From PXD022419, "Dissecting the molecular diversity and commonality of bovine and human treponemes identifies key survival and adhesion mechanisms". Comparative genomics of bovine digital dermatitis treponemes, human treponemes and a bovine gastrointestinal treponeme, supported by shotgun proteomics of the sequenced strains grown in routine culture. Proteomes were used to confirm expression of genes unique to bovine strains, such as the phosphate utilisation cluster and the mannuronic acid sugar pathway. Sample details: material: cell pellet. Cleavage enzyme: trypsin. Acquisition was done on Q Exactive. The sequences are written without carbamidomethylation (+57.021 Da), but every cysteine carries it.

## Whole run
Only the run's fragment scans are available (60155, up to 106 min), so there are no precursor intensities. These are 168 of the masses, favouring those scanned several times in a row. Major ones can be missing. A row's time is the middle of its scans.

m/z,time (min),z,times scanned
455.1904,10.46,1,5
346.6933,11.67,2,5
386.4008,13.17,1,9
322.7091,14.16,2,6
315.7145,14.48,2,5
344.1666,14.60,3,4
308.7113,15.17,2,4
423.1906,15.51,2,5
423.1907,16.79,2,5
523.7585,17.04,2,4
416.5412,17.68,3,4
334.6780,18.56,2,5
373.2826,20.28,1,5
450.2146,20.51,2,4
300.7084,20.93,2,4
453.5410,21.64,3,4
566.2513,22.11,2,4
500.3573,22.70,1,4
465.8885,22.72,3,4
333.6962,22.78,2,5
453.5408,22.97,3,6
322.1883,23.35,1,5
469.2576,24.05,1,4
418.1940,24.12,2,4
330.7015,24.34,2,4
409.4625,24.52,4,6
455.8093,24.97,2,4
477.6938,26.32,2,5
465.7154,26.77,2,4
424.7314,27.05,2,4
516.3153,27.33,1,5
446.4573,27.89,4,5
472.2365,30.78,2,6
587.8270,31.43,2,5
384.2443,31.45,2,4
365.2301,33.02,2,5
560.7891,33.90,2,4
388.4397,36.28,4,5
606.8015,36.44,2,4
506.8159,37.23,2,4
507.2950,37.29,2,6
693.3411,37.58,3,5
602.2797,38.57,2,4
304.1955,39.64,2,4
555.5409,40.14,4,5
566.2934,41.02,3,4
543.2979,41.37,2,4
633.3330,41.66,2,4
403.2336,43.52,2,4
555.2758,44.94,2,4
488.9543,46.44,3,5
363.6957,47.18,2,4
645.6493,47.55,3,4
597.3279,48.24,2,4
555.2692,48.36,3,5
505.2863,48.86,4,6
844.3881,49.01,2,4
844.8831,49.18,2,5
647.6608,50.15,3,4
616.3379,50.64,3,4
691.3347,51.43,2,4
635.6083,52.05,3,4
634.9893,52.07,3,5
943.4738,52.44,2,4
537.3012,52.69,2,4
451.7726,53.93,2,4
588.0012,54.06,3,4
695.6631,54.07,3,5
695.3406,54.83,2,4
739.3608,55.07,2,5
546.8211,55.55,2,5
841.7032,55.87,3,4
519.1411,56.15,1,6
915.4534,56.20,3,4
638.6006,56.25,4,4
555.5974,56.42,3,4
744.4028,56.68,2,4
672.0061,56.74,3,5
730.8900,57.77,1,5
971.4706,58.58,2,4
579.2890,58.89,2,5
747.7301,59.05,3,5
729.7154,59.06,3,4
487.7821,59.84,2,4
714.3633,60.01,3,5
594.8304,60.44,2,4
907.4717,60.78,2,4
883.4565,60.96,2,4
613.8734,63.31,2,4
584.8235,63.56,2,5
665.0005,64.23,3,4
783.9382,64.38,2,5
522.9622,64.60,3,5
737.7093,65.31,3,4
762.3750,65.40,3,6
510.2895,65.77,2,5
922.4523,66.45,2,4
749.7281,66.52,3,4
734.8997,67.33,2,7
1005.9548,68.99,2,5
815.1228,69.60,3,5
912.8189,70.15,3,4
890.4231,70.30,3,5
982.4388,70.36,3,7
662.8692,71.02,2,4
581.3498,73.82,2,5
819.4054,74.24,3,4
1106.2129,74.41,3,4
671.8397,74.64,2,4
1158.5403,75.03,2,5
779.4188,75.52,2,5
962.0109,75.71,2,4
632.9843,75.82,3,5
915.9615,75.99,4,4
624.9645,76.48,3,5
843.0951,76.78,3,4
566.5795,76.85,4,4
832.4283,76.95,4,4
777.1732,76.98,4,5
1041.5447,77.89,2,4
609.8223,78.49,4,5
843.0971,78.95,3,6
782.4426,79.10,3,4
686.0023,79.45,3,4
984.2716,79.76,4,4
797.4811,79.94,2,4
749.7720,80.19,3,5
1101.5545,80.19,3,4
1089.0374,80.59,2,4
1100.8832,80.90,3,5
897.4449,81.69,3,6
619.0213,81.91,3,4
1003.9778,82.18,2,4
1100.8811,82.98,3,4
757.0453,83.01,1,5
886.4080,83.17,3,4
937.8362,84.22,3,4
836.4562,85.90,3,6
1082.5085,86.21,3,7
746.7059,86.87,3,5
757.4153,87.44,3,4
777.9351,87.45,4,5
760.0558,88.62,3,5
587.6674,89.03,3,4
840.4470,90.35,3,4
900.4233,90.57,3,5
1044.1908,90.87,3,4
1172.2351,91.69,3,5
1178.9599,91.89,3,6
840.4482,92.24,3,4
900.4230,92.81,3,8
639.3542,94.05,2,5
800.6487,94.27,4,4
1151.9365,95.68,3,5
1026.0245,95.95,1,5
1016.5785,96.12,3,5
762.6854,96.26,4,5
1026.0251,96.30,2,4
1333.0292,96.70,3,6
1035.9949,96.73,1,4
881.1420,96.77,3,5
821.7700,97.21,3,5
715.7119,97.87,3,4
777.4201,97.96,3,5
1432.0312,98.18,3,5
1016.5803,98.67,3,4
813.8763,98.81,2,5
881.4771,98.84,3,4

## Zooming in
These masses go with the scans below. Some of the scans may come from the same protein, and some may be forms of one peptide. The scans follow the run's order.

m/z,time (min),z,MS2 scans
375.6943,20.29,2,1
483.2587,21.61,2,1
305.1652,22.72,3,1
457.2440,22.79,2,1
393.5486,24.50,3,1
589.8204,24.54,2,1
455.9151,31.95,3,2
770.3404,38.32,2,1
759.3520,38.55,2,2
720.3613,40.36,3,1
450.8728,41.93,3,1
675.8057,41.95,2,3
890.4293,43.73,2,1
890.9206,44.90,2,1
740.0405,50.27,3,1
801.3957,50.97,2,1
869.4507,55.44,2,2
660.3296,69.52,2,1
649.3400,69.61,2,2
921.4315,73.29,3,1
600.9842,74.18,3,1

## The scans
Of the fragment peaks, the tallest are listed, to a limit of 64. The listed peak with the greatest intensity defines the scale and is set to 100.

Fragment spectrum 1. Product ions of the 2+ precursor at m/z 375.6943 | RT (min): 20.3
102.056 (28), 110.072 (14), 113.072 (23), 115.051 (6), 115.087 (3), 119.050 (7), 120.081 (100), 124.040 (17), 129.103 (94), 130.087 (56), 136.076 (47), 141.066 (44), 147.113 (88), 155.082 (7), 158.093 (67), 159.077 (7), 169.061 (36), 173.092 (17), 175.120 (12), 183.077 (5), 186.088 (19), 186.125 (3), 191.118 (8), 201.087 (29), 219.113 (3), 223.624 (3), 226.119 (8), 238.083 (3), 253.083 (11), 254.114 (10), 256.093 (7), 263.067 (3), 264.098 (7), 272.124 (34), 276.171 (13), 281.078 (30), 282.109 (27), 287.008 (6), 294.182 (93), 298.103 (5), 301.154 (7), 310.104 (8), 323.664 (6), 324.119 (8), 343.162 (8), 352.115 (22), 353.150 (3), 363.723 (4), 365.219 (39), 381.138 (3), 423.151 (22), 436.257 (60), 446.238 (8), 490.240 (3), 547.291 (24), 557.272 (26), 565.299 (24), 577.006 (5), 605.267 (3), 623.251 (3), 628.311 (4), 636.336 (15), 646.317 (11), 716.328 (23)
What each peak is:
147.113	y1 +K
294.182	y2 +F
365.219	y3 +A
436.257	y4 +A
565.299	y5 +E
636.336	y6 +A
186.088	b2 +NA
129.103	y1-H2O
130.087	y1-NH3
276.171	y2-H2O
547.291	y5-H2O
169.061	b2-NH3
298.103	b3-NH3
158.093	a2
173.092	internal-AE-CO
183.077	internal-AE-H2O
191.118	internal-AF-CO
201.087	internal-AE
219.113	internal-AF
254.114	internal-AEA-H2O
272.124	internal-AEA
343.162	internal-AEAA
102.056	E immonium
120.081	F immonium
Peptide call: NAEAAFK
Confidence: firm
Other contenders: n/a
Protein: ABC transporter, solute-binding protein (FUT82_03720, A0A0B7H298, Treponema phagedenis)

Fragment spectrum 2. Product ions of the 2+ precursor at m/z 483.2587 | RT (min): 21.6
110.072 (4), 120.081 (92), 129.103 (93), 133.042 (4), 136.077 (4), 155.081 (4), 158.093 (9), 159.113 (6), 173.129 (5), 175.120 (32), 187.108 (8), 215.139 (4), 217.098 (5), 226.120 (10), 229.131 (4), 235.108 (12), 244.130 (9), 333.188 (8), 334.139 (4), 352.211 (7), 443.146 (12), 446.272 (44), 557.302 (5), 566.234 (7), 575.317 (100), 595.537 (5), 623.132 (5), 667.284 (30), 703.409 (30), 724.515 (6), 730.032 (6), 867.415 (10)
What each peak is:
175.120	y1 +R
333.188	y3 +SA
446.272	y4 +L
575.317	y5 +E
703.409	y6 +K
352.211	y6++
158.093	y1-NH3
229.131	y2-NH3
557.302	y5-H2O
235.108	a2
244.130	internal-DK
120.081	F immonium
Peptide call: FDKELSAR
Confidence: firm
Other contenders: n/a
Protein: ABC transporter, solute-binding protein (FUT82_03720, A0A0B7H298, Treponema phagedenis)

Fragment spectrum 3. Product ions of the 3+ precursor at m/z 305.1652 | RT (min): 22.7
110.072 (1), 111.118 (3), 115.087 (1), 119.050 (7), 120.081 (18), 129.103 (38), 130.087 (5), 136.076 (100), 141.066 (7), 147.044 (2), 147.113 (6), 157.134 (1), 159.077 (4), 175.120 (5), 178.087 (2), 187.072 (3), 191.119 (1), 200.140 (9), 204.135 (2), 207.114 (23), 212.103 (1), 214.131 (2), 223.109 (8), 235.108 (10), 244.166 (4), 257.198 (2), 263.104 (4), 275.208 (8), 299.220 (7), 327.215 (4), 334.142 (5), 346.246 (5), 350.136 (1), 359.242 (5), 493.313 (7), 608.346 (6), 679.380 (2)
What each peak is:
147.113	y1 +K
275.208	y2 +K
346.246	y3 +A
493.313	y4 +F
608.346	y5 +D
679.380	y6 +A
235.108	b2 +AY
129.103	y1-H2O
130.087	y1-NH3
257.198	y2-H2O
207.114	a2
159.077	internal-AD-CO
187.072	internal-AD
200.140	internal-AK
263.104	internal-DF
334.142	internal-ADF
350.136	internal-YAD
120.081	F immonium
136.076	Y immonium
Peptide call: AYADFAKK
Confidence: firm
Other contenders: n/a
Protein: ABC transporter, solute-binding protein (FUT82_03720, A0A0B7H298, Treponema phagedenis)

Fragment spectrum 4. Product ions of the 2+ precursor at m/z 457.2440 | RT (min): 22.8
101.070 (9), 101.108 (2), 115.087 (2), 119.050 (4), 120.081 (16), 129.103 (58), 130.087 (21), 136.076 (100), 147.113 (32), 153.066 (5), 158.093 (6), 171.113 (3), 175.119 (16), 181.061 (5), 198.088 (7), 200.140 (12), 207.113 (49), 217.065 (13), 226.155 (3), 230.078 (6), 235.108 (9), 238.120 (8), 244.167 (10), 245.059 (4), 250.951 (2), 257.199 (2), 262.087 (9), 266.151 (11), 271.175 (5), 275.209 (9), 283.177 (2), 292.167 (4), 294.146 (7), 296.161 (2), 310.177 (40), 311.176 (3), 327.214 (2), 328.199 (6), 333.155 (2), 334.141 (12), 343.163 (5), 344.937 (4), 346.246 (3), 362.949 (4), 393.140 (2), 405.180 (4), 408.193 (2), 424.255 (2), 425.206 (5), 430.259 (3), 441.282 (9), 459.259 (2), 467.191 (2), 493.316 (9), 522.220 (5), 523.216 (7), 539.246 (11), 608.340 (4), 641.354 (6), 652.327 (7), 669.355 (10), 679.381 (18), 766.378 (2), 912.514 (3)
Same neutral mass as scan 3, at another charge and at about the same time. The peaks in common include scan 3's b2, y1, y2, y3, y4, y5 and y6.
What each peak is:
147.113	y1 +K
275.209	y2 +K
346.246	y3 +A
493.316	y4 +F
608.340	y5 +D
679.381	y6 +A
235.108	b2 +AY
129.103	y1-H2O
130.087	y1-NH3
257.199	y2-H2O
296.161	y5-NH3++
207.113	a2
200.140	internal-AK
334.141	internal-ADF
405.180	internal-ADFA
101.108	K immonium
120.081	F immonium
136.076	Y immonium
Peptide call: AYADFAKK
Confidence: firm
Other contenders: n/a
Protein: ABC transporter, solute-binding protein (FUT82_03720, A0A0B7H298, Treponema phagedenis)

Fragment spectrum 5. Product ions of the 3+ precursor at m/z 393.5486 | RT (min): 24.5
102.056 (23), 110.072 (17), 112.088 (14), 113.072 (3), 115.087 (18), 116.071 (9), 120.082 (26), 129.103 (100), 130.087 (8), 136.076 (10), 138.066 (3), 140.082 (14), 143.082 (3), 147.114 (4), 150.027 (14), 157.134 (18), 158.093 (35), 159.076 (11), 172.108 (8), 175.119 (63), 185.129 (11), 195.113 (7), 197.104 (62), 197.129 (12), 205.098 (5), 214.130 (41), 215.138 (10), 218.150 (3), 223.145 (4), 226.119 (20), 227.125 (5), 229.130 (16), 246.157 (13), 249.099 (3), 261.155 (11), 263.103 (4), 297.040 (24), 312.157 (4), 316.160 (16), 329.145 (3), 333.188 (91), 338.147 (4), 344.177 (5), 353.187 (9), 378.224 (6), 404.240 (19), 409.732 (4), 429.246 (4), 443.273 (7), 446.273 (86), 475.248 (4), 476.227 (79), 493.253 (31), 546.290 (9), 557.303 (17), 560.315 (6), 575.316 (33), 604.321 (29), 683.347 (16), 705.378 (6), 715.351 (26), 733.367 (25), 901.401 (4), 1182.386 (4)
Compared with scan 2, this peptide measures about 213.12 Da heavier. Shared peaks include that scan's y1, y3, y4 and y5.
What each peak is:
175.119	y1 +R
246.157	y2 +A
333.188	y3 +S
446.273	y4 +L
575.316	y5 +E
214.130	b2 +GR
476.227	b4 +FD
604.321	b5 +K
733.367	b6 +E
158.093	y1-NH3
229.130	y2-NH3
316.160	y3-NH3
429.246	y4-NH3
557.303	y5-H2O
197.104	b2-NH3
344.177	b3-NH3
715.351	b6-H2O
159.076	internal-SA
263.103	internal-FD
102.056	E immonium
112.088	R-NH3 immonium
120.082	F immonium
Peptide call: GRFDKELSAR
Confidence: firm
Other contenders: n/a
Protein: ABC transporter, solute-binding protein (FUT82_03720, A0A0B7H298, Treponema phagedenis)

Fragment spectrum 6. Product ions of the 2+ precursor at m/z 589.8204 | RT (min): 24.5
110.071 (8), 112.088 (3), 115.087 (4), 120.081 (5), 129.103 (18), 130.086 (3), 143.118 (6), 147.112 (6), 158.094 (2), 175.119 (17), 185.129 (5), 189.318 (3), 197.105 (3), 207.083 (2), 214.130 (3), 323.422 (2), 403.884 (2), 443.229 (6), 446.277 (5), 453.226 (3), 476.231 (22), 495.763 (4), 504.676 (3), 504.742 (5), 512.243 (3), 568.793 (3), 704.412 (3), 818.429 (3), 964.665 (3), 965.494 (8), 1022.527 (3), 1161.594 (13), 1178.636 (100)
The same neutral mass as scan 5, in a different charge state and at about the same time. Recurring here: that scan's b2, b4, y1 and y4.
What each peak is:
175.119	y1 +R
446.277	y4 +LSA
818.429	y7 +DKE
965.494	y8 +F
214.130	b2 +GR
476.231	b4 +FD
158.094	y1-NH3
197.105	b2-NH3
112.088	R-NH3 immonium
120.081	F immonium
Peptide call: GRFDKELSAR
Confidence: firm
Other contenders: n/a
Protein: ABC transporter, solute-binding protein (FUT82_03720, A0A0B7H298, Treponema phagedenis)

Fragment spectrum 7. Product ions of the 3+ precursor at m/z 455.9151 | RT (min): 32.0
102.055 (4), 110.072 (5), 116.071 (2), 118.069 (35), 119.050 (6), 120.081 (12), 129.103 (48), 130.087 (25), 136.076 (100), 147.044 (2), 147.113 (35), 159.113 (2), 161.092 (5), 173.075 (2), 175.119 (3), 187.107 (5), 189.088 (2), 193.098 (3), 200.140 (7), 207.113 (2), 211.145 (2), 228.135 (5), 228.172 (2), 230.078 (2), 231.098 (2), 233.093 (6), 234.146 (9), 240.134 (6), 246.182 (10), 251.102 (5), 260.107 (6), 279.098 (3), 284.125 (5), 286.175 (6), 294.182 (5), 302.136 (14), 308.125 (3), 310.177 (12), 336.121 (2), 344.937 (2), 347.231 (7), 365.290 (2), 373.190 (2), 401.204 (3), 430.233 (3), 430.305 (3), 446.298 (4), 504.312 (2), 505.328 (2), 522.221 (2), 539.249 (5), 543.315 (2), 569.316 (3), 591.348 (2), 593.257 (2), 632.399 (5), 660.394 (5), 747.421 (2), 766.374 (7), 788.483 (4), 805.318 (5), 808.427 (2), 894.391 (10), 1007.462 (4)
What each peak is:
147.113	y1 +K
246.182	y2 +V
430.305	y4 +AI
660.394	y6 +TE
788.483	y7 +K
569.316	y10++ +GYE
1007.462	b9
129.103	y1-H2O
130.087	y1-NH3
228.172	y2-H2O
284.125	internal-TEA-H2O
302.136	internal-TEA
336.121	internal-N[+0.9840]GY
430.233	internal-KTEA
102.055	E immonium
136.076	Y immonium
Peptide call: IN[+0.9840]GYEKTEAIVK
Confidence: good
Other contenders: n/a
Protein: ABC transporter, solute-binding protein (FUT82_03720, A0A0B7H298, Treponema phagedenis)

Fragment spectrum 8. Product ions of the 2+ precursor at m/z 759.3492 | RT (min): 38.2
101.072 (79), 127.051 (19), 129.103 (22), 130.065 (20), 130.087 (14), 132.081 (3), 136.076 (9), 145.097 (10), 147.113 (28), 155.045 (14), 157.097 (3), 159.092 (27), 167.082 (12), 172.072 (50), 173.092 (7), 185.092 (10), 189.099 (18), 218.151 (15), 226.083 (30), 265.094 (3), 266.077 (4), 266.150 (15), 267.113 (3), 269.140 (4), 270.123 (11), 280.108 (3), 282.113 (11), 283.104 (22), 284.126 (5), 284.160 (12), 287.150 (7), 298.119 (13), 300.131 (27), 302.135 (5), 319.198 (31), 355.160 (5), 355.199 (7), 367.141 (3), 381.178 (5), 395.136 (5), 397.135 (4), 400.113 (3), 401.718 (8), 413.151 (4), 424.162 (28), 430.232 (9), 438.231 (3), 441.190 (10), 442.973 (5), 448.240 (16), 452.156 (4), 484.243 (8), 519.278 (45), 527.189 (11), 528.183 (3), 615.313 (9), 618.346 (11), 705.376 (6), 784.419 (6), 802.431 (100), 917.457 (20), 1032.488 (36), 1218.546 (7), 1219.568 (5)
What each peak is:
147.113	y1 +K
218.151	y2 +A
319.198	y3 +T
448.240	y4 +E
519.278	y5 +A
618.346	y6 +V
705.376	y7 +S
802.431	y8 +P
401.718	y8++
917.457	y9 +D
1032.488	y10 +D
172.072	b2 +GN
300.131	b3 +Q
129.103	y1-H2O
130.087	y1-NH3
430.232	y4-H2O
784.419	y8-H2O
155.045	b2-NH3
283.104	b3-NH3
145.097	internal-TA-CO
157.097	internal-PS-CO
167.082	internal-PS-H2O
173.092	internal-TA
185.092	internal-PS
266.150	internal-PSV-H2O
284.126	internal-AET-H2O
284.160	internal-PSV
302.135	internal-AET
355.199	internal-PSVA
484.243	internal-PSVAE
101.072	Q immonium
159.092	W immonium
Peptide call: GNQWDDPSVAETAK
Confidence: firm
Other contenders: n/a
Protein: ABC transporter, solute-binding protein (FUT82_03720, A0A0B7H298, Treponema phagedenis)

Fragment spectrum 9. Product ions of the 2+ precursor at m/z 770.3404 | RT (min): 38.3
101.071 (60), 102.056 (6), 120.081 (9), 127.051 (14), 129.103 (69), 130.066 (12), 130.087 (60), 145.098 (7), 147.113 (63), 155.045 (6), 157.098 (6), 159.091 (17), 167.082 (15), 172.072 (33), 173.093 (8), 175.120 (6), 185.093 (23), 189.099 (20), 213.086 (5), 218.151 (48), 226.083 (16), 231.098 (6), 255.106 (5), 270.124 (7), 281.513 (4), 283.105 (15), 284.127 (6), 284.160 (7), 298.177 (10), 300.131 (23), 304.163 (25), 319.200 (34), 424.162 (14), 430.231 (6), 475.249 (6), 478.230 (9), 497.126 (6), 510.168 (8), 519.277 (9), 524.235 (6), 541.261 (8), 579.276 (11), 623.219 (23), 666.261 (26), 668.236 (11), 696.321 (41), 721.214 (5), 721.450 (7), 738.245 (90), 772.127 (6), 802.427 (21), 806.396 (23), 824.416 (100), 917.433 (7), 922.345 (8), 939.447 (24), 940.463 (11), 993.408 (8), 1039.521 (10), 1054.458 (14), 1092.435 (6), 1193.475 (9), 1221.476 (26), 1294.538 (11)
Against scan 8, this peptide measures about 21.98 Da heavier. Shared peaks include scan 8's b2, b3, y1, y2, y3, y5 and y8. Moved by the same mass: scan 8's y9 to 939.447, y10 to 1054.458.
What each peak is:
147.113	y1 +K
218.151	y2 +A
319.200	y3 +T
519.277	y5 +AE
802.427	y8 +PSV
939.447	y9 +D[+21.9819]
1054.458	y10 +D
172.072	b2 +GN
300.131	b3 +Q
738.245	b6 +WDD[+21.9819]
922.345	b8 +PS
1092.435	b10 +VA
1221.476	b11 +E
129.103	y1-H2O
130.087	y1-NH3
430.231	y4-H2O
155.045	b2-NH3
283.105	b3-NH3
721.214	b6-NH3
145.098	internal-TA-CO
157.098	internal-PS-CO
167.082	internal-PS-H2O
173.093	internal-TA
185.093	internal-PS
213.086	internal-ET-H2O
231.098	internal-ET
284.160	internal-PSV
101.071	Q immonium
102.056	E immonium
159.091	W immonium
Peptide call: GNQWDDPSVAETAK with a sodium ion in place of a proton (+21.982 Da); the site is not settled
Confidence: good
Other contenders: n/a
Protein: ABC transporter, solute-binding protein (FUT82_03720, A0A0B7H298, Treponema phagedenis)

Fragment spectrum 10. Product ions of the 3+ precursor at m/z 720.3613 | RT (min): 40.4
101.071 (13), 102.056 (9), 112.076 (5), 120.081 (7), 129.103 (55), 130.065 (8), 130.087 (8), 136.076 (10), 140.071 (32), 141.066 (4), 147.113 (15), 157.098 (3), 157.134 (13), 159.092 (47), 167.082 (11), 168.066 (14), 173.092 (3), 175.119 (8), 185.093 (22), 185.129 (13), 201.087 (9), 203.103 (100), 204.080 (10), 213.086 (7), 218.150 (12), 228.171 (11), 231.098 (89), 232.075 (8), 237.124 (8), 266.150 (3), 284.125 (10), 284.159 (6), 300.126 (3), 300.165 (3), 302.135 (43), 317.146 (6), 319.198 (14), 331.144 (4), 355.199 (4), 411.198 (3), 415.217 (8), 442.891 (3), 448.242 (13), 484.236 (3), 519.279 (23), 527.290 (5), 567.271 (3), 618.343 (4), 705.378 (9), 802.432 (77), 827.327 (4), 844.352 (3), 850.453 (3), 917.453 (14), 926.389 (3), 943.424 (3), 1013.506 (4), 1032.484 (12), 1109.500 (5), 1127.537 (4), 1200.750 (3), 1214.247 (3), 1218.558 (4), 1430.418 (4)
Against scan 8, the neutral mass is about 641.38 Da heavier. Shared peaks include that scan's y3, y4, y5, y6, y7, y8, y9 and y10.
What each peak is:
147.113	y1 +K
218.150	y2 +A
319.198	y3 +T
448.242	y4 +E
519.279	y5 +A
618.343	y6 +V
705.378	y7 +S
802.432	y8 +P
917.453	y9 +D
1032.484	y10 +D
1218.558	y11 +W
231.098	b2 +TE
302.135	b3 +A
415.217	b4 +I
129.103	y1-H2O
130.087	y1-NH3
213.086	b2-H2O
284.125	b3-H2O
203.103	a2
157.098	internal-PS-CO
157.134	internal-AI-CO
167.082	internal-PS-H2O
173.092	internal-TA
185.093	internal-PS
185.129	internal-AI
201.087	internal-EA
228.171	internal-VK
266.150	internal-PSV-H2O
284.159	internal-PSV
300.165	internal-KGN
355.199	internal-PSVA
101.071	Q immonium
102.056	E immonium
159.092	W immonium
Peptide call: TEAIVKGNQWDDPSVAETAK
Confidence: firm
Other contenders: n/a
Protein: ABC transporter, solute-binding protein (FUT82_03720, A0A0B7H298, Treponema phagedenis)

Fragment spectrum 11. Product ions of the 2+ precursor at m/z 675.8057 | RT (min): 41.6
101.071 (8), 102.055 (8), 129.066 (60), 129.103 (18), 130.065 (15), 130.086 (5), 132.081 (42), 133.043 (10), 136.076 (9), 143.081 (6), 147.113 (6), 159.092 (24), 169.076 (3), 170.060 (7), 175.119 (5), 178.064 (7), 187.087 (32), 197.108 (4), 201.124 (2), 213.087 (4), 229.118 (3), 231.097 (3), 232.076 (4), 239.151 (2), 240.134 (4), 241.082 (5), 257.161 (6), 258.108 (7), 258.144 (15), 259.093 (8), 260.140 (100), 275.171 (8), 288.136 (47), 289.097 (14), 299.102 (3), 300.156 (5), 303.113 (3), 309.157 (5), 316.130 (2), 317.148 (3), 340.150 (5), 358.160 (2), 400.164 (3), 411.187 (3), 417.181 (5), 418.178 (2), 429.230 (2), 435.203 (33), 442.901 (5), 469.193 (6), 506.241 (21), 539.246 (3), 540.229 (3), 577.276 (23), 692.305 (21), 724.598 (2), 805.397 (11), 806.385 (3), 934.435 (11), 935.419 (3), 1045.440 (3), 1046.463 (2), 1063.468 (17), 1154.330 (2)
What each peak is:
147.113	y1 +K
275.171	y2 +Q
435.203	y3 +C
506.241	y4 +A
577.276	y5 +A
692.305	y6 +D
805.397	y7 +L
934.435	y8 +E
1063.468	y9 +E
288.136	b2 +TW
417.181	b3 +E
129.103	y1-H2O
130.086	y1-NH3
257.161	y2-H2O
258.144	y2-NH3
418.178	y3-NH3
1046.463	y9-NH3
260.140	a2
143.081	internal-AA
201.124	internal-LD-CO
229.118	internal-LD
231.097	internal-EE-CO
232.076	internal-AC
241.082	internal-EE-H2O
258.108	internal-DAA
259.093	internal-EE
289.097	internal-CQ
300.156	internal-LDA
303.113	internal-AAC
316.130	internal-WE
340.150	internal-ELD-H2O
358.160	internal-ELD
101.071	Q immonium
102.055	E immonium
133.043	C(cam) immonium
159.092	W immonium
Peptide call: TWEELDAACQK
Confidence: firm
Other contenders: n/a
Protein: ABC transporter, solute-binding protein (FUT82_03720, A0A0B7H298, Treponema phagedenis)

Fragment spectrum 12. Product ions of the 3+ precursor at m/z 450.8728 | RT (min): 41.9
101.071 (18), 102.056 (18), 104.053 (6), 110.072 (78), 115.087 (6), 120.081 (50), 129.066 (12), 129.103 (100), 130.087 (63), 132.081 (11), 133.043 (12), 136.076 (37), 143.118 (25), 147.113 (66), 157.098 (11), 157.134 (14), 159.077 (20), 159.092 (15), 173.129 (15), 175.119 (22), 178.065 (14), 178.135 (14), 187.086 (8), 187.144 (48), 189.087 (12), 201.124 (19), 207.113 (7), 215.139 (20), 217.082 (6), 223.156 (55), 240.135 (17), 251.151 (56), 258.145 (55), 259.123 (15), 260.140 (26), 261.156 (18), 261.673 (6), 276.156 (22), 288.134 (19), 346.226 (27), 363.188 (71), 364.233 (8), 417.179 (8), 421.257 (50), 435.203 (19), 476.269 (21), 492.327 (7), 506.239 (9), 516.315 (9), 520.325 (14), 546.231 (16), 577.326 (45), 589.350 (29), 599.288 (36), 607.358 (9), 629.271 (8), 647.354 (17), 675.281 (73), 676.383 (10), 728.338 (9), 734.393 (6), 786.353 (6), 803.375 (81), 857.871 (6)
Same neutral mass as scan 11, in a different charge state and at about the same time. Shared peaks include that scan's b2, b3, y1, y3 and y4.
What each peak is:
147.113	y1 +K
435.203	y3 +CQ
506.239	y4 +A
288.134	b2 +TW
417.179	b3 +E
129.103	y1-H2O
130.087	y1-NH3
258.145	y2-NH3
675.281	y6-NH3
260.140	a2
101.071	Q immonium
102.056	E immonium
133.043	C(cam) immonium
159.092	W immonium
Peptide call: TWEELDAACQK
Confidence: firm
Other contenders: n/a
Protein: ABC transporter, solute-binding protein (FUT82_03720, A0A0B7H298, Treponema phagedenis)

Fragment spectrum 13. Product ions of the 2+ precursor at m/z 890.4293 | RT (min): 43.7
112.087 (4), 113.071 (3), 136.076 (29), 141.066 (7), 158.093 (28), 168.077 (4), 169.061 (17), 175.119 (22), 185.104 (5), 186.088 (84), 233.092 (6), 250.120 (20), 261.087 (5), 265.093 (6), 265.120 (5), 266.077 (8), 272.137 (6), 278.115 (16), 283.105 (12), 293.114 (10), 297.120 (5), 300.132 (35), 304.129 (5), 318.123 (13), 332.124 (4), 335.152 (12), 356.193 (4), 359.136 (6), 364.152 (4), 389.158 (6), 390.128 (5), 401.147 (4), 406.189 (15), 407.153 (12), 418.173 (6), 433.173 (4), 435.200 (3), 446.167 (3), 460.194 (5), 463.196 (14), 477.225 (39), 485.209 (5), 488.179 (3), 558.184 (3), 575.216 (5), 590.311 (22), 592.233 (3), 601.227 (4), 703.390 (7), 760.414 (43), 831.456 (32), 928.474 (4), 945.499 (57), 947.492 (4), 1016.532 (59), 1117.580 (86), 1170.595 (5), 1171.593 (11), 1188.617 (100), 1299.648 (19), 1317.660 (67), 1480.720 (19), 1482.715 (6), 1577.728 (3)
What each peak is:
175.119	y1 +R
335.152	y2 +C
406.189	y3 +A
477.225	y4 +A
590.311	y5 +I
703.390	y6 +L
760.414	y7 +G
831.456	y8 +A
945.499	y9 +N
1016.532	y10 +A
1117.580	y11 +T
1188.617	y12 +A
1317.660	y13 +E
1480.720	y14 +Y
186.088	b2 +NA
300.132	b3 +N
463.196	b4 +Y
592.233	b5 +E
318.123	y2-NH3
389.158	y3-NH3
460.194	y4-NH3
928.474	y9-NH3
1170.595	y12-H2O
1171.593	y12-NH3
1299.648	y13-H2O
1577.728	y15-NH3
168.077	b2-H2O
169.061	b2-NH3
283.105	b3-NH3
446.167	b4-NH3
575.216	b5-NH3
158.093	a2
272.137	a3
435.200	a4
250.120	internal-NY-CO
265.120	internal-YE-CO
278.115	internal-NY
293.114	internal-YE
356.193	internal-NAGL
364.152	internal-YEA
112.087	R-NH3 immonium
136.076	Y immonium
Peptide call: NANYEATANAGLIAACR
Confidence: firm
Other contenders: n/a
Protein: ABC transporter, solute-binding protein (FUT82_03720, A0A0B7H298, Treponema phagedenis)

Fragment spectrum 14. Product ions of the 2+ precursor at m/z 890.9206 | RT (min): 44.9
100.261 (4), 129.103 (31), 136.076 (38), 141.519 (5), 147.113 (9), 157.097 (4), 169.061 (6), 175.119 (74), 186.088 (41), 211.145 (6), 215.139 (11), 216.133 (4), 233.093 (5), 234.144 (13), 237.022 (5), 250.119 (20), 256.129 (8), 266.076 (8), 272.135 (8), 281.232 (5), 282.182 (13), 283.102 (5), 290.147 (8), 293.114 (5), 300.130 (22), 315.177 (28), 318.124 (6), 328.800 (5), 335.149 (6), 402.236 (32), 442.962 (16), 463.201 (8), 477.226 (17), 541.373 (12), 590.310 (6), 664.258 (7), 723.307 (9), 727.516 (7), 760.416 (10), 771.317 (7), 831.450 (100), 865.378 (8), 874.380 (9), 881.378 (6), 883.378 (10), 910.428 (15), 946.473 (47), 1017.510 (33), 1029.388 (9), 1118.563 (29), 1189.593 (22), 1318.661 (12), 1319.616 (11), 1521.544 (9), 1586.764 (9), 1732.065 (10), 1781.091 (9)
Against scan 13, the neutral mass is about 0.98 Da heavier. The peaks in common include that scan's b3, b4, y1, y2, y4, y5, y7 and y8. Moved by the same mass: scan 13's y9 to 946.473, y10 to 1017.510, y11 to 1118.563, y12 to 1189.593, y13 to 1318.661.
What each peak is:
175.119	y1 +R
335.149	y2 +C
477.226	y4 +AA
590.310	y5 +I
760.416	y7 +GL
831.450	y8 +A
946.473	y9 +N[+0.9840]
1017.510	y10 +A
1118.563	y11 +T
1189.593	y12 +A
1318.661	y13 +E
186.088	b2 +NA
300.130	b3 +N
463.201	b4 +Y
318.124	y2-NH3
169.061	b2-NH3
283.102	b3-NH3
272.135	a3
293.114	internal-YE
136.076	Y immonium
Peptide call: NANYEATAN[+0.9840]AGLIAACR
Confidence: firm
Other contenders: n/a
Protein: ABC transporter, solute-binding protein (FUT82_03720, A0A0B7H298, Treponema phagedenis)

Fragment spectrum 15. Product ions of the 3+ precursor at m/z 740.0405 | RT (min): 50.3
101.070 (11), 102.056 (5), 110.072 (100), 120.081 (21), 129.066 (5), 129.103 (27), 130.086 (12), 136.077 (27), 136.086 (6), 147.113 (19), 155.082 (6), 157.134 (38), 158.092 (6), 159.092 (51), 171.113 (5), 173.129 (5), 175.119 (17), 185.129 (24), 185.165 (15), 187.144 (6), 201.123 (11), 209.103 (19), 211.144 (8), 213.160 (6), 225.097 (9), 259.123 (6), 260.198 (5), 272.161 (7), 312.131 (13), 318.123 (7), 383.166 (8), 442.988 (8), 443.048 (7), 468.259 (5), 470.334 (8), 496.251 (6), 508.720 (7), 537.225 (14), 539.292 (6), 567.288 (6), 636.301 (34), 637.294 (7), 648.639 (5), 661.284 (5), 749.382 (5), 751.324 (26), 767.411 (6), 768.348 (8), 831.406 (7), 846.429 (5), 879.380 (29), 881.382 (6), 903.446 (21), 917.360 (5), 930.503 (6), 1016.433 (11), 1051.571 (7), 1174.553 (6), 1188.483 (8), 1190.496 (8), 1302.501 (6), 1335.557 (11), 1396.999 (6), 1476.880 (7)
What each peak is:
147.113	y1 +K
260.198	y2 +I
187.144	y3++ +I
470.334	y4 +P
930.503	y8
846.429	b7
903.446	b8 +G
1174.553	b11 +AEA
129.103	y1-H2O
130.086	y1-NH3
636.301	b12-NH3++
102.056	E immonium
136.077	Y immonium
159.092	W immonium
Peptide call: TRYPWAAGAEANPDM[+15.9949]TPIIK
Confidence: good
Other contenders: n/a
Protein: ABC transporter, solute-binding protein (FUT82_03720, A0A0B7H298, Treponema phagedenis)
Probably co-isolated: ALSSHALSIFGDHQDVMACR (3+), giving y1 175.119, b2 185.129, b3 272.161, b5 496.251, y4 537.225, b6 567.288, y6 751.324, y7 879.380, y10 1188.483, y11 1335.557

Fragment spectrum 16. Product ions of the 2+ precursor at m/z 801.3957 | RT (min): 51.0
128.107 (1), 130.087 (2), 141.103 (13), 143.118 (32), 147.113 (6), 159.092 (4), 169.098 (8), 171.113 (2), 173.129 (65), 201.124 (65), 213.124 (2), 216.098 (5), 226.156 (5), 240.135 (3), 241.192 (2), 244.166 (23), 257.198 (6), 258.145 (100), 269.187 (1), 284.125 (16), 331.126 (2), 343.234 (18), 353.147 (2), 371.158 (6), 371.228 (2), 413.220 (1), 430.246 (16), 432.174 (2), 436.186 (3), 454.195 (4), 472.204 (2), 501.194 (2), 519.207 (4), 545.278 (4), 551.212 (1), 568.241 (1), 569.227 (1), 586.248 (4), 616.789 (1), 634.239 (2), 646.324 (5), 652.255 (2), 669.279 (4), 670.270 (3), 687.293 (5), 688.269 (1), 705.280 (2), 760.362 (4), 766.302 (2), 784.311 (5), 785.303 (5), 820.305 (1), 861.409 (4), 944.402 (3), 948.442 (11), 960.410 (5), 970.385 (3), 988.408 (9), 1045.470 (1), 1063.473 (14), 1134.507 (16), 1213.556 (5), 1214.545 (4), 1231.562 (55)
What each peak is:
147.113	y1 +K
244.166	y2 +P
430.246	y3 +W
545.278	y4 +D
646.324	y5 +T
760.362	y6 +N
861.409	y7 +T
948.442	y8 +S
1063.473	y9 +D
1134.507	y10 +A
1231.562	y11 +P
201.124	b2 +SL
258.145	b3 +G
371.228	b4 +I
130.087	y1-NH3
226.156	y2-H2O
413.220	y3-NH3
1045.470	y9-H2O
1213.556	y11-H2O
1214.545	y11-NH3
240.135	b3-H2O
173.129	a2
343.234	a4
141.103	internal-PA-CO
143.118	internal-LG-CO
169.098	internal-PA
171.113	internal-LG
216.098	internal-TN
284.125	internal-PAD
331.126	internal-NTD
371.158	internal-PADS
432.174	internal-TNTD
472.204	internal-PADST
586.248	internal-PADSTN
159.092	W immonium
Peptide call: SLGIPADSTNTDWPK
Confidence: firm
Other contenders: n/a
Protein: ABC transporter, solute-binding protein (FUT82_03720, A0A0B7H298, Treponema phagedenis)

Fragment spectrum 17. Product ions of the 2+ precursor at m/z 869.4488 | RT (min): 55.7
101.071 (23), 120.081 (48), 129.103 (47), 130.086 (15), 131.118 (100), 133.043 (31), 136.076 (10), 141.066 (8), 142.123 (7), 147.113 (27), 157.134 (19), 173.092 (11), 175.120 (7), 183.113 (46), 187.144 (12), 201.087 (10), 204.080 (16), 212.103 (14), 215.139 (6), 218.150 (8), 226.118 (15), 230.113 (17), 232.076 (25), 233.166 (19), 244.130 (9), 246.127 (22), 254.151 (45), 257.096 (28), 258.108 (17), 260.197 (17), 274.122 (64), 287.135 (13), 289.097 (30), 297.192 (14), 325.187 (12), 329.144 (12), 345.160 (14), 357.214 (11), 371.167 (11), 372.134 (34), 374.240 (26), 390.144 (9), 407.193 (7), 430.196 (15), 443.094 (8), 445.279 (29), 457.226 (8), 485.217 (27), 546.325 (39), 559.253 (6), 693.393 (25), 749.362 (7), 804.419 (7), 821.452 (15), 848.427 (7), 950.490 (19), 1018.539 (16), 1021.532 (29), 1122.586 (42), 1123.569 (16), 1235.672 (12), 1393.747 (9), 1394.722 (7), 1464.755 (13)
What each peak is:
147.113	y1 +K
260.197	y2 +L
374.240	y3 +N
445.279	y4 +A
546.325	y5 +T
693.393	y6 +F
821.452	y7 +Q
950.490	y8 +E
1021.532	y9 +A
1122.586	y10 +T
1235.672	y11 +I
274.122	b2 +LC
345.160	b3 +A
129.103	y1-H2O
130.086	y1-NH3
357.214	y3-NH3
804.419	y7-NH3
485.217	b5-H2O
246.127	a2
212.103	internal-AGT-H2O
230.113	internal-AGT
287.135	internal-TAN
289.097	internal-CAG
329.144	internal-AEQ
390.144	internal-CAGT
430.196	internal-TAEQ
101.071	Q immonium
120.081	F immonium
133.043	C(cam) immonium
Peptide call: LCAGTITAEQFTANLK
Confidence: firm
Other contenders: n/a
Protein: ABC transporter, solute-binding protein (FUT82_03720, A0A0B7H298, Treponema phagedenis)

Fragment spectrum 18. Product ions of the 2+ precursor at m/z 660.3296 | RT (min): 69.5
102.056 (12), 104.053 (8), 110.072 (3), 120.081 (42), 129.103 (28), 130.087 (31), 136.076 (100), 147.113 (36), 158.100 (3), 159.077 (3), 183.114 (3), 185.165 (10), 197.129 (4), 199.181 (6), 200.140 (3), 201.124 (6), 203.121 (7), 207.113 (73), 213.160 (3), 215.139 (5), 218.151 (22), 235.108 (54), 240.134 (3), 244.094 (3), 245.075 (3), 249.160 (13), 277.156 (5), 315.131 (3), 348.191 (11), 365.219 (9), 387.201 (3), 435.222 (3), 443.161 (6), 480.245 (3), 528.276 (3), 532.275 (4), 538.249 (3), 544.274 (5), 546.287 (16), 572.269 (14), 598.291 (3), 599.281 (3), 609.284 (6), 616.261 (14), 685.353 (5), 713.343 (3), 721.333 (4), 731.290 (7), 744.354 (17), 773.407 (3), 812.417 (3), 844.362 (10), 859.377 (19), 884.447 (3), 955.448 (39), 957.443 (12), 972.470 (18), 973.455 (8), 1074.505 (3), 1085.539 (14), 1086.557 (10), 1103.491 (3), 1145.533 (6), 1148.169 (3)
What each peak is:
147.113	y1 +K
218.151	y2 +A
365.219	y3 +F
480.245	y4 +D
609.284	y5 +E
859.377	y7 +D[+21.9819]L
972.470	y8 +L
1085.539	y9 +L
235.108	b2 +AY
348.191	b3 +L
598.291	b5 +LD[+21.9819]
955.448	b8 +LED
129.103	y1-H2O
130.087	y1-NH3
200.140	y2-H2O
201.124	y2-NH3
207.113	a2
245.075	internal-ED
249.160	internal-YL-CO
277.156	internal-YL
102.056	E immonium
120.081	F immonium
136.076	Y immonium
Peptide call: AYLLDLEDFAK plus a sodium ion in place of a proton (+21.982 Da), site not determined
Confidence: good
Other contenders: n/a
Protein: ABC transporter, solute-binding protein (FUT82_03720, A0A0B7H298, Treponema phagedenis)

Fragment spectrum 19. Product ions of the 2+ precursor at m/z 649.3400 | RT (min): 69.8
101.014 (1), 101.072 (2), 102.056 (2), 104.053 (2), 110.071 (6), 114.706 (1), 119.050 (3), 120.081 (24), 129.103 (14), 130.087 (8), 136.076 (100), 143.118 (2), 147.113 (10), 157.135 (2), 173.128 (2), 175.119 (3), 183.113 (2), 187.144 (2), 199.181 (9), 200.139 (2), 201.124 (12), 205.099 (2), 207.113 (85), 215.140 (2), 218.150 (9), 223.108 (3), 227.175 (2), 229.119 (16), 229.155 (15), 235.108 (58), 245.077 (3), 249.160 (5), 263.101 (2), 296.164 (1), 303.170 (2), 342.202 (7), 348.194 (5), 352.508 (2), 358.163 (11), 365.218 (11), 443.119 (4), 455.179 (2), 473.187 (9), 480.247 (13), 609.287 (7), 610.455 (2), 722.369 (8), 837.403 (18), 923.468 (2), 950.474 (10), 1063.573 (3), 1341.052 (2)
Against scan 18, this peptide measures about 21.98 Da lighter. The peaks in common include scan 18's b2, b3, y1, y2, y3, y4 and y5. Shifted by that mass: that scan's y7 to 837.403, y8 to 950.474, y9 to 1063.573.
What each peak is:
147.113	y1 +K
218.150	y2 +A
365.218	y3 +F
480.247	y4 +D
609.287	y5 +E
722.369	y6 +L
837.403	y7 +D
950.474	y8 +L
1063.573	y9 +L
235.108	b2 +AY
348.194	b3 +L
129.103	y1-H2O
130.087	y1-NH3
200.139	y2-H2O
201.124	y2-NH3
207.113	a2
199.181	internal-LL-CO
227.175	internal-LL
229.119	internal-LD
245.077	internal-ED
263.101	internal-DF
342.202	internal-LLD
358.163	internal-DLE
473.187	internal-DLED
102.056	E immonium
120.081	F immonium
136.076	Y immonium
Peptide call: AYLLDLEDFAK
Confidence: firm
Other contenders: n/a
Protein: ABC transporter, solute-binding protein (FUT82_03720, A0A0B7H298, Treponema phagedenis)

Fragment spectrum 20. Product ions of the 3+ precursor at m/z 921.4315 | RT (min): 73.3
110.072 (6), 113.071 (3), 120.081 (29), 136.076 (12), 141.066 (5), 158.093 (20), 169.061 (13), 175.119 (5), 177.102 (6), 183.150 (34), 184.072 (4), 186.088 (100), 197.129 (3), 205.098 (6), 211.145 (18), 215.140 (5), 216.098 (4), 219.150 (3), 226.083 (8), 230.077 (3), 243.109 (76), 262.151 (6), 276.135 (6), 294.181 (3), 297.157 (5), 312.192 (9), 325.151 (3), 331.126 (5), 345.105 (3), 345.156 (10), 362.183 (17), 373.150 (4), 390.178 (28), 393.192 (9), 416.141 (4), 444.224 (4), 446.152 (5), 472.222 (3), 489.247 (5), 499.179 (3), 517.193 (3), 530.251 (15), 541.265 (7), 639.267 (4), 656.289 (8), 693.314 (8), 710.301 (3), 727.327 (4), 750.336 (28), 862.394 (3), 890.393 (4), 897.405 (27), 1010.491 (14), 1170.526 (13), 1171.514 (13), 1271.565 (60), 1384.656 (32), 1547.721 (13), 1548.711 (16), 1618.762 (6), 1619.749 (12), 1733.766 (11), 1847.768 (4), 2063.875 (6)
What each peak is:
175.119	y1 +R
262.151	y2 +S
393.192	y3 +M
530.251	y4 +H
693.314	y5 +Y
750.336	y6 +G
897.405	y7 +F
1010.491	y8 +L
1170.526	y9 +C
1271.565	y10 +T
1384.656	y11 +I
1547.721	y12 +Y
1618.762	y13 +A
1733.766	y14 +D
186.088	b2 +NA
243.109	b3 +G
390.178	b4 +F
489.247	b5 +V
169.061	b2-NH3
226.083	b3-NH3
373.150	b4-NH3
472.222	b5-NH3
158.093	a2
362.183	a4
177.102	internal-GF-CO
183.150	internal-PI-CO
197.129	internal-VP
205.098	internal-GF
211.145	internal-PI
215.140	internal-IT
216.098	internal-TN
230.077	internal-ND
276.135	internal-AGF
294.181	internal-PIT-H2O
312.192	internal-PIT
331.126	internal-TND
345.105	internal-NDD
416.141	internal-NDDA
446.152	internal-TNDD
541.265	internal-PITND
656.289	internal-PITNDD
110.072	H immonium
120.081	F immonium
136.076	Y immonium
1548.711	y12 isotope
Peptide call: NAGFVPITNDDAYITCLFGYHMSR
Confidence: firm
Other contenders: n/a
Protein: ABC transporter, solute-binding protein (FUT82_03720, A0A0B7H298, Treponema phagedenis)

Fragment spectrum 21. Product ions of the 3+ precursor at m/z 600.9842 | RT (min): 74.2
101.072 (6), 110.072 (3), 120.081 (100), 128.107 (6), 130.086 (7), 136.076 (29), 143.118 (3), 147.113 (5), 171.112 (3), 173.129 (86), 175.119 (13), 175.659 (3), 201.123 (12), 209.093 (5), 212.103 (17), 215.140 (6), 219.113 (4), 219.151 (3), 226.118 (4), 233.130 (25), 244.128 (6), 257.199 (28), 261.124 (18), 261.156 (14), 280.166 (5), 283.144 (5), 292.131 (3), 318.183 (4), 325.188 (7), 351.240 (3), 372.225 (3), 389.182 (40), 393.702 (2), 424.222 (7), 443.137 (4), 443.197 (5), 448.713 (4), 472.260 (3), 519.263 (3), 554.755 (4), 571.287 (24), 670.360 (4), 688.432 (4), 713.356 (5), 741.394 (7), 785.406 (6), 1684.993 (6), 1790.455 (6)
What each peak is:
147.113	y1 +K
261.156	y2 +N
424.222	y3 +Y
571.287	y4 +F
670.360	y5 +V
741.394	y6 +A
201.123	b2 +SI
130.086	y1-NH3
244.128	y2-NH3
280.166	b3-H2O
173.129	a2
143.118	internal-AV-CO
171.112	internal-AV
212.103	internal-PN
219.113	internal-FA
226.118	internal-QP
233.130	internal-PY-CO
261.124	internal-PY
292.131	internal-YQ
318.183	internal-FAV
325.188	internal-PNI
389.182	internal-PYQ
472.260	internal-PNIF
101.072	Q immonium
120.081	F immonium
136.076	Y immonium
Peptide call: SIPYQPNIFAVFYNK
Confidence: firm
Other contenders: n/a
Protein: ABC transporter, solute-binding protein (FUT82_03720, A0A0B7H298, Treponema phagedenis)

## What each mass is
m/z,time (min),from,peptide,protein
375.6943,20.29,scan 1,NAEAAFK,"ABC transporter, solute-binding protein (A0A0B7H298)"
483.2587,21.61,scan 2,FDKELSAR,"ABC transporter, solute-binding protein (A0A0B7H298)"
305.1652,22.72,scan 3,AYADFAKK,"ABC transporter, solute-binding protein (A0A0B7H298)"
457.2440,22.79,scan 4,AYADFAKK,"ABC transporter, solute-binding protein (A0A0B7H298)"
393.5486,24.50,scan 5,GRFDKELSAR,"ABC transporter, solute-binding protein (A0A0B7H298)"
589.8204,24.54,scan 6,GRFDKELSAR,"ABC transporter, solute-binding protein (A0A0B7H298)"
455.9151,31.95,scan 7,IN[+0.9840]GYEKTEAIVK,"ABC transporter, solute-binding protein (A0A0B7H298)"
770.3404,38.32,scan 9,"GNQWDDPSVAETAK plus a sodium ion in place of a proton (+21.982 Da), site not determined","ABC transporter, solute-binding protein (A0A0B7H298)"
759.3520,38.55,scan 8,GNQWDDPSVAETAK,"ABC transporter, solute-binding protein (A0A0B7H298)"
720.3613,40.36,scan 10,TEAIVKGNQWDDPSVAETAK,"ABC transporter, solute-binding protein (A0A0B7H298)"
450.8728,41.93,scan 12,TWEELDAACQK,"ABC transporter, solute-binding protein (A0A0B7H298)"
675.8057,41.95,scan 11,TWEELDAACQK,"ABC transporter, solute-binding protein (A0A0B7H298)"
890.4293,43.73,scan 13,NANYEATANAGLIAACR,"ABC transporter, solute-binding protein (A0A0B7H298)"
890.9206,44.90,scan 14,NANYEATAN[+0.9840]AGLIAACR,"ABC transporter, solute-binding protein (A0A0B7H298)"
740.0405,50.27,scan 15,TRYPWAAGAEANPDM[+15.9949]TPIIK,"ABC transporter, solute-binding protein (A0A0B7H298)"
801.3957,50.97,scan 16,SLGIPADSTNTDWPK,"ABC transporter, solute-binding protein (A0A0B7H298)"
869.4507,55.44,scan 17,LCAGTITAEQFTANLK,"ABC transporter, solute-binding protein (A0A0B7H298)"
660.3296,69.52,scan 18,"AYLLDLEDFAK and a sodium ion in place of a proton (+21.982 Da), position not fixed by the fragments","ABC transporter, solute-binding protein (A0A0B7H298)"
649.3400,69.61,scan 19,AYLLDLEDFAK,"ABC transporter, solute-binding protein (A0A0B7H298)"
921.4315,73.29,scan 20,NAGFVPITNDDAYITCLFGYHMSR,"ABC transporter, solute-binding protein (A0A0B7H298)"
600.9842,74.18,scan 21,SIPYQPNIFAVFYNK,"ABC transporter, solute-binding protein (A0A0B7H298)"

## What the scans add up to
- Scans 1, 2, 3, 4, 5, 6, 7, 8, 9, 10, 11, 12, 13, 14, 15, 16, 17, 18, 19, 20 and 21: 15 peptides of ABC transporter, solute-binding protein (FUT82_03720, A0A0B7H298, Treponema phagedenis). These scans cover residues 107-134, 143-157, 171-181, 184-241, 322-328, 336-360, 374-393 and 399-414 of its 418 residues.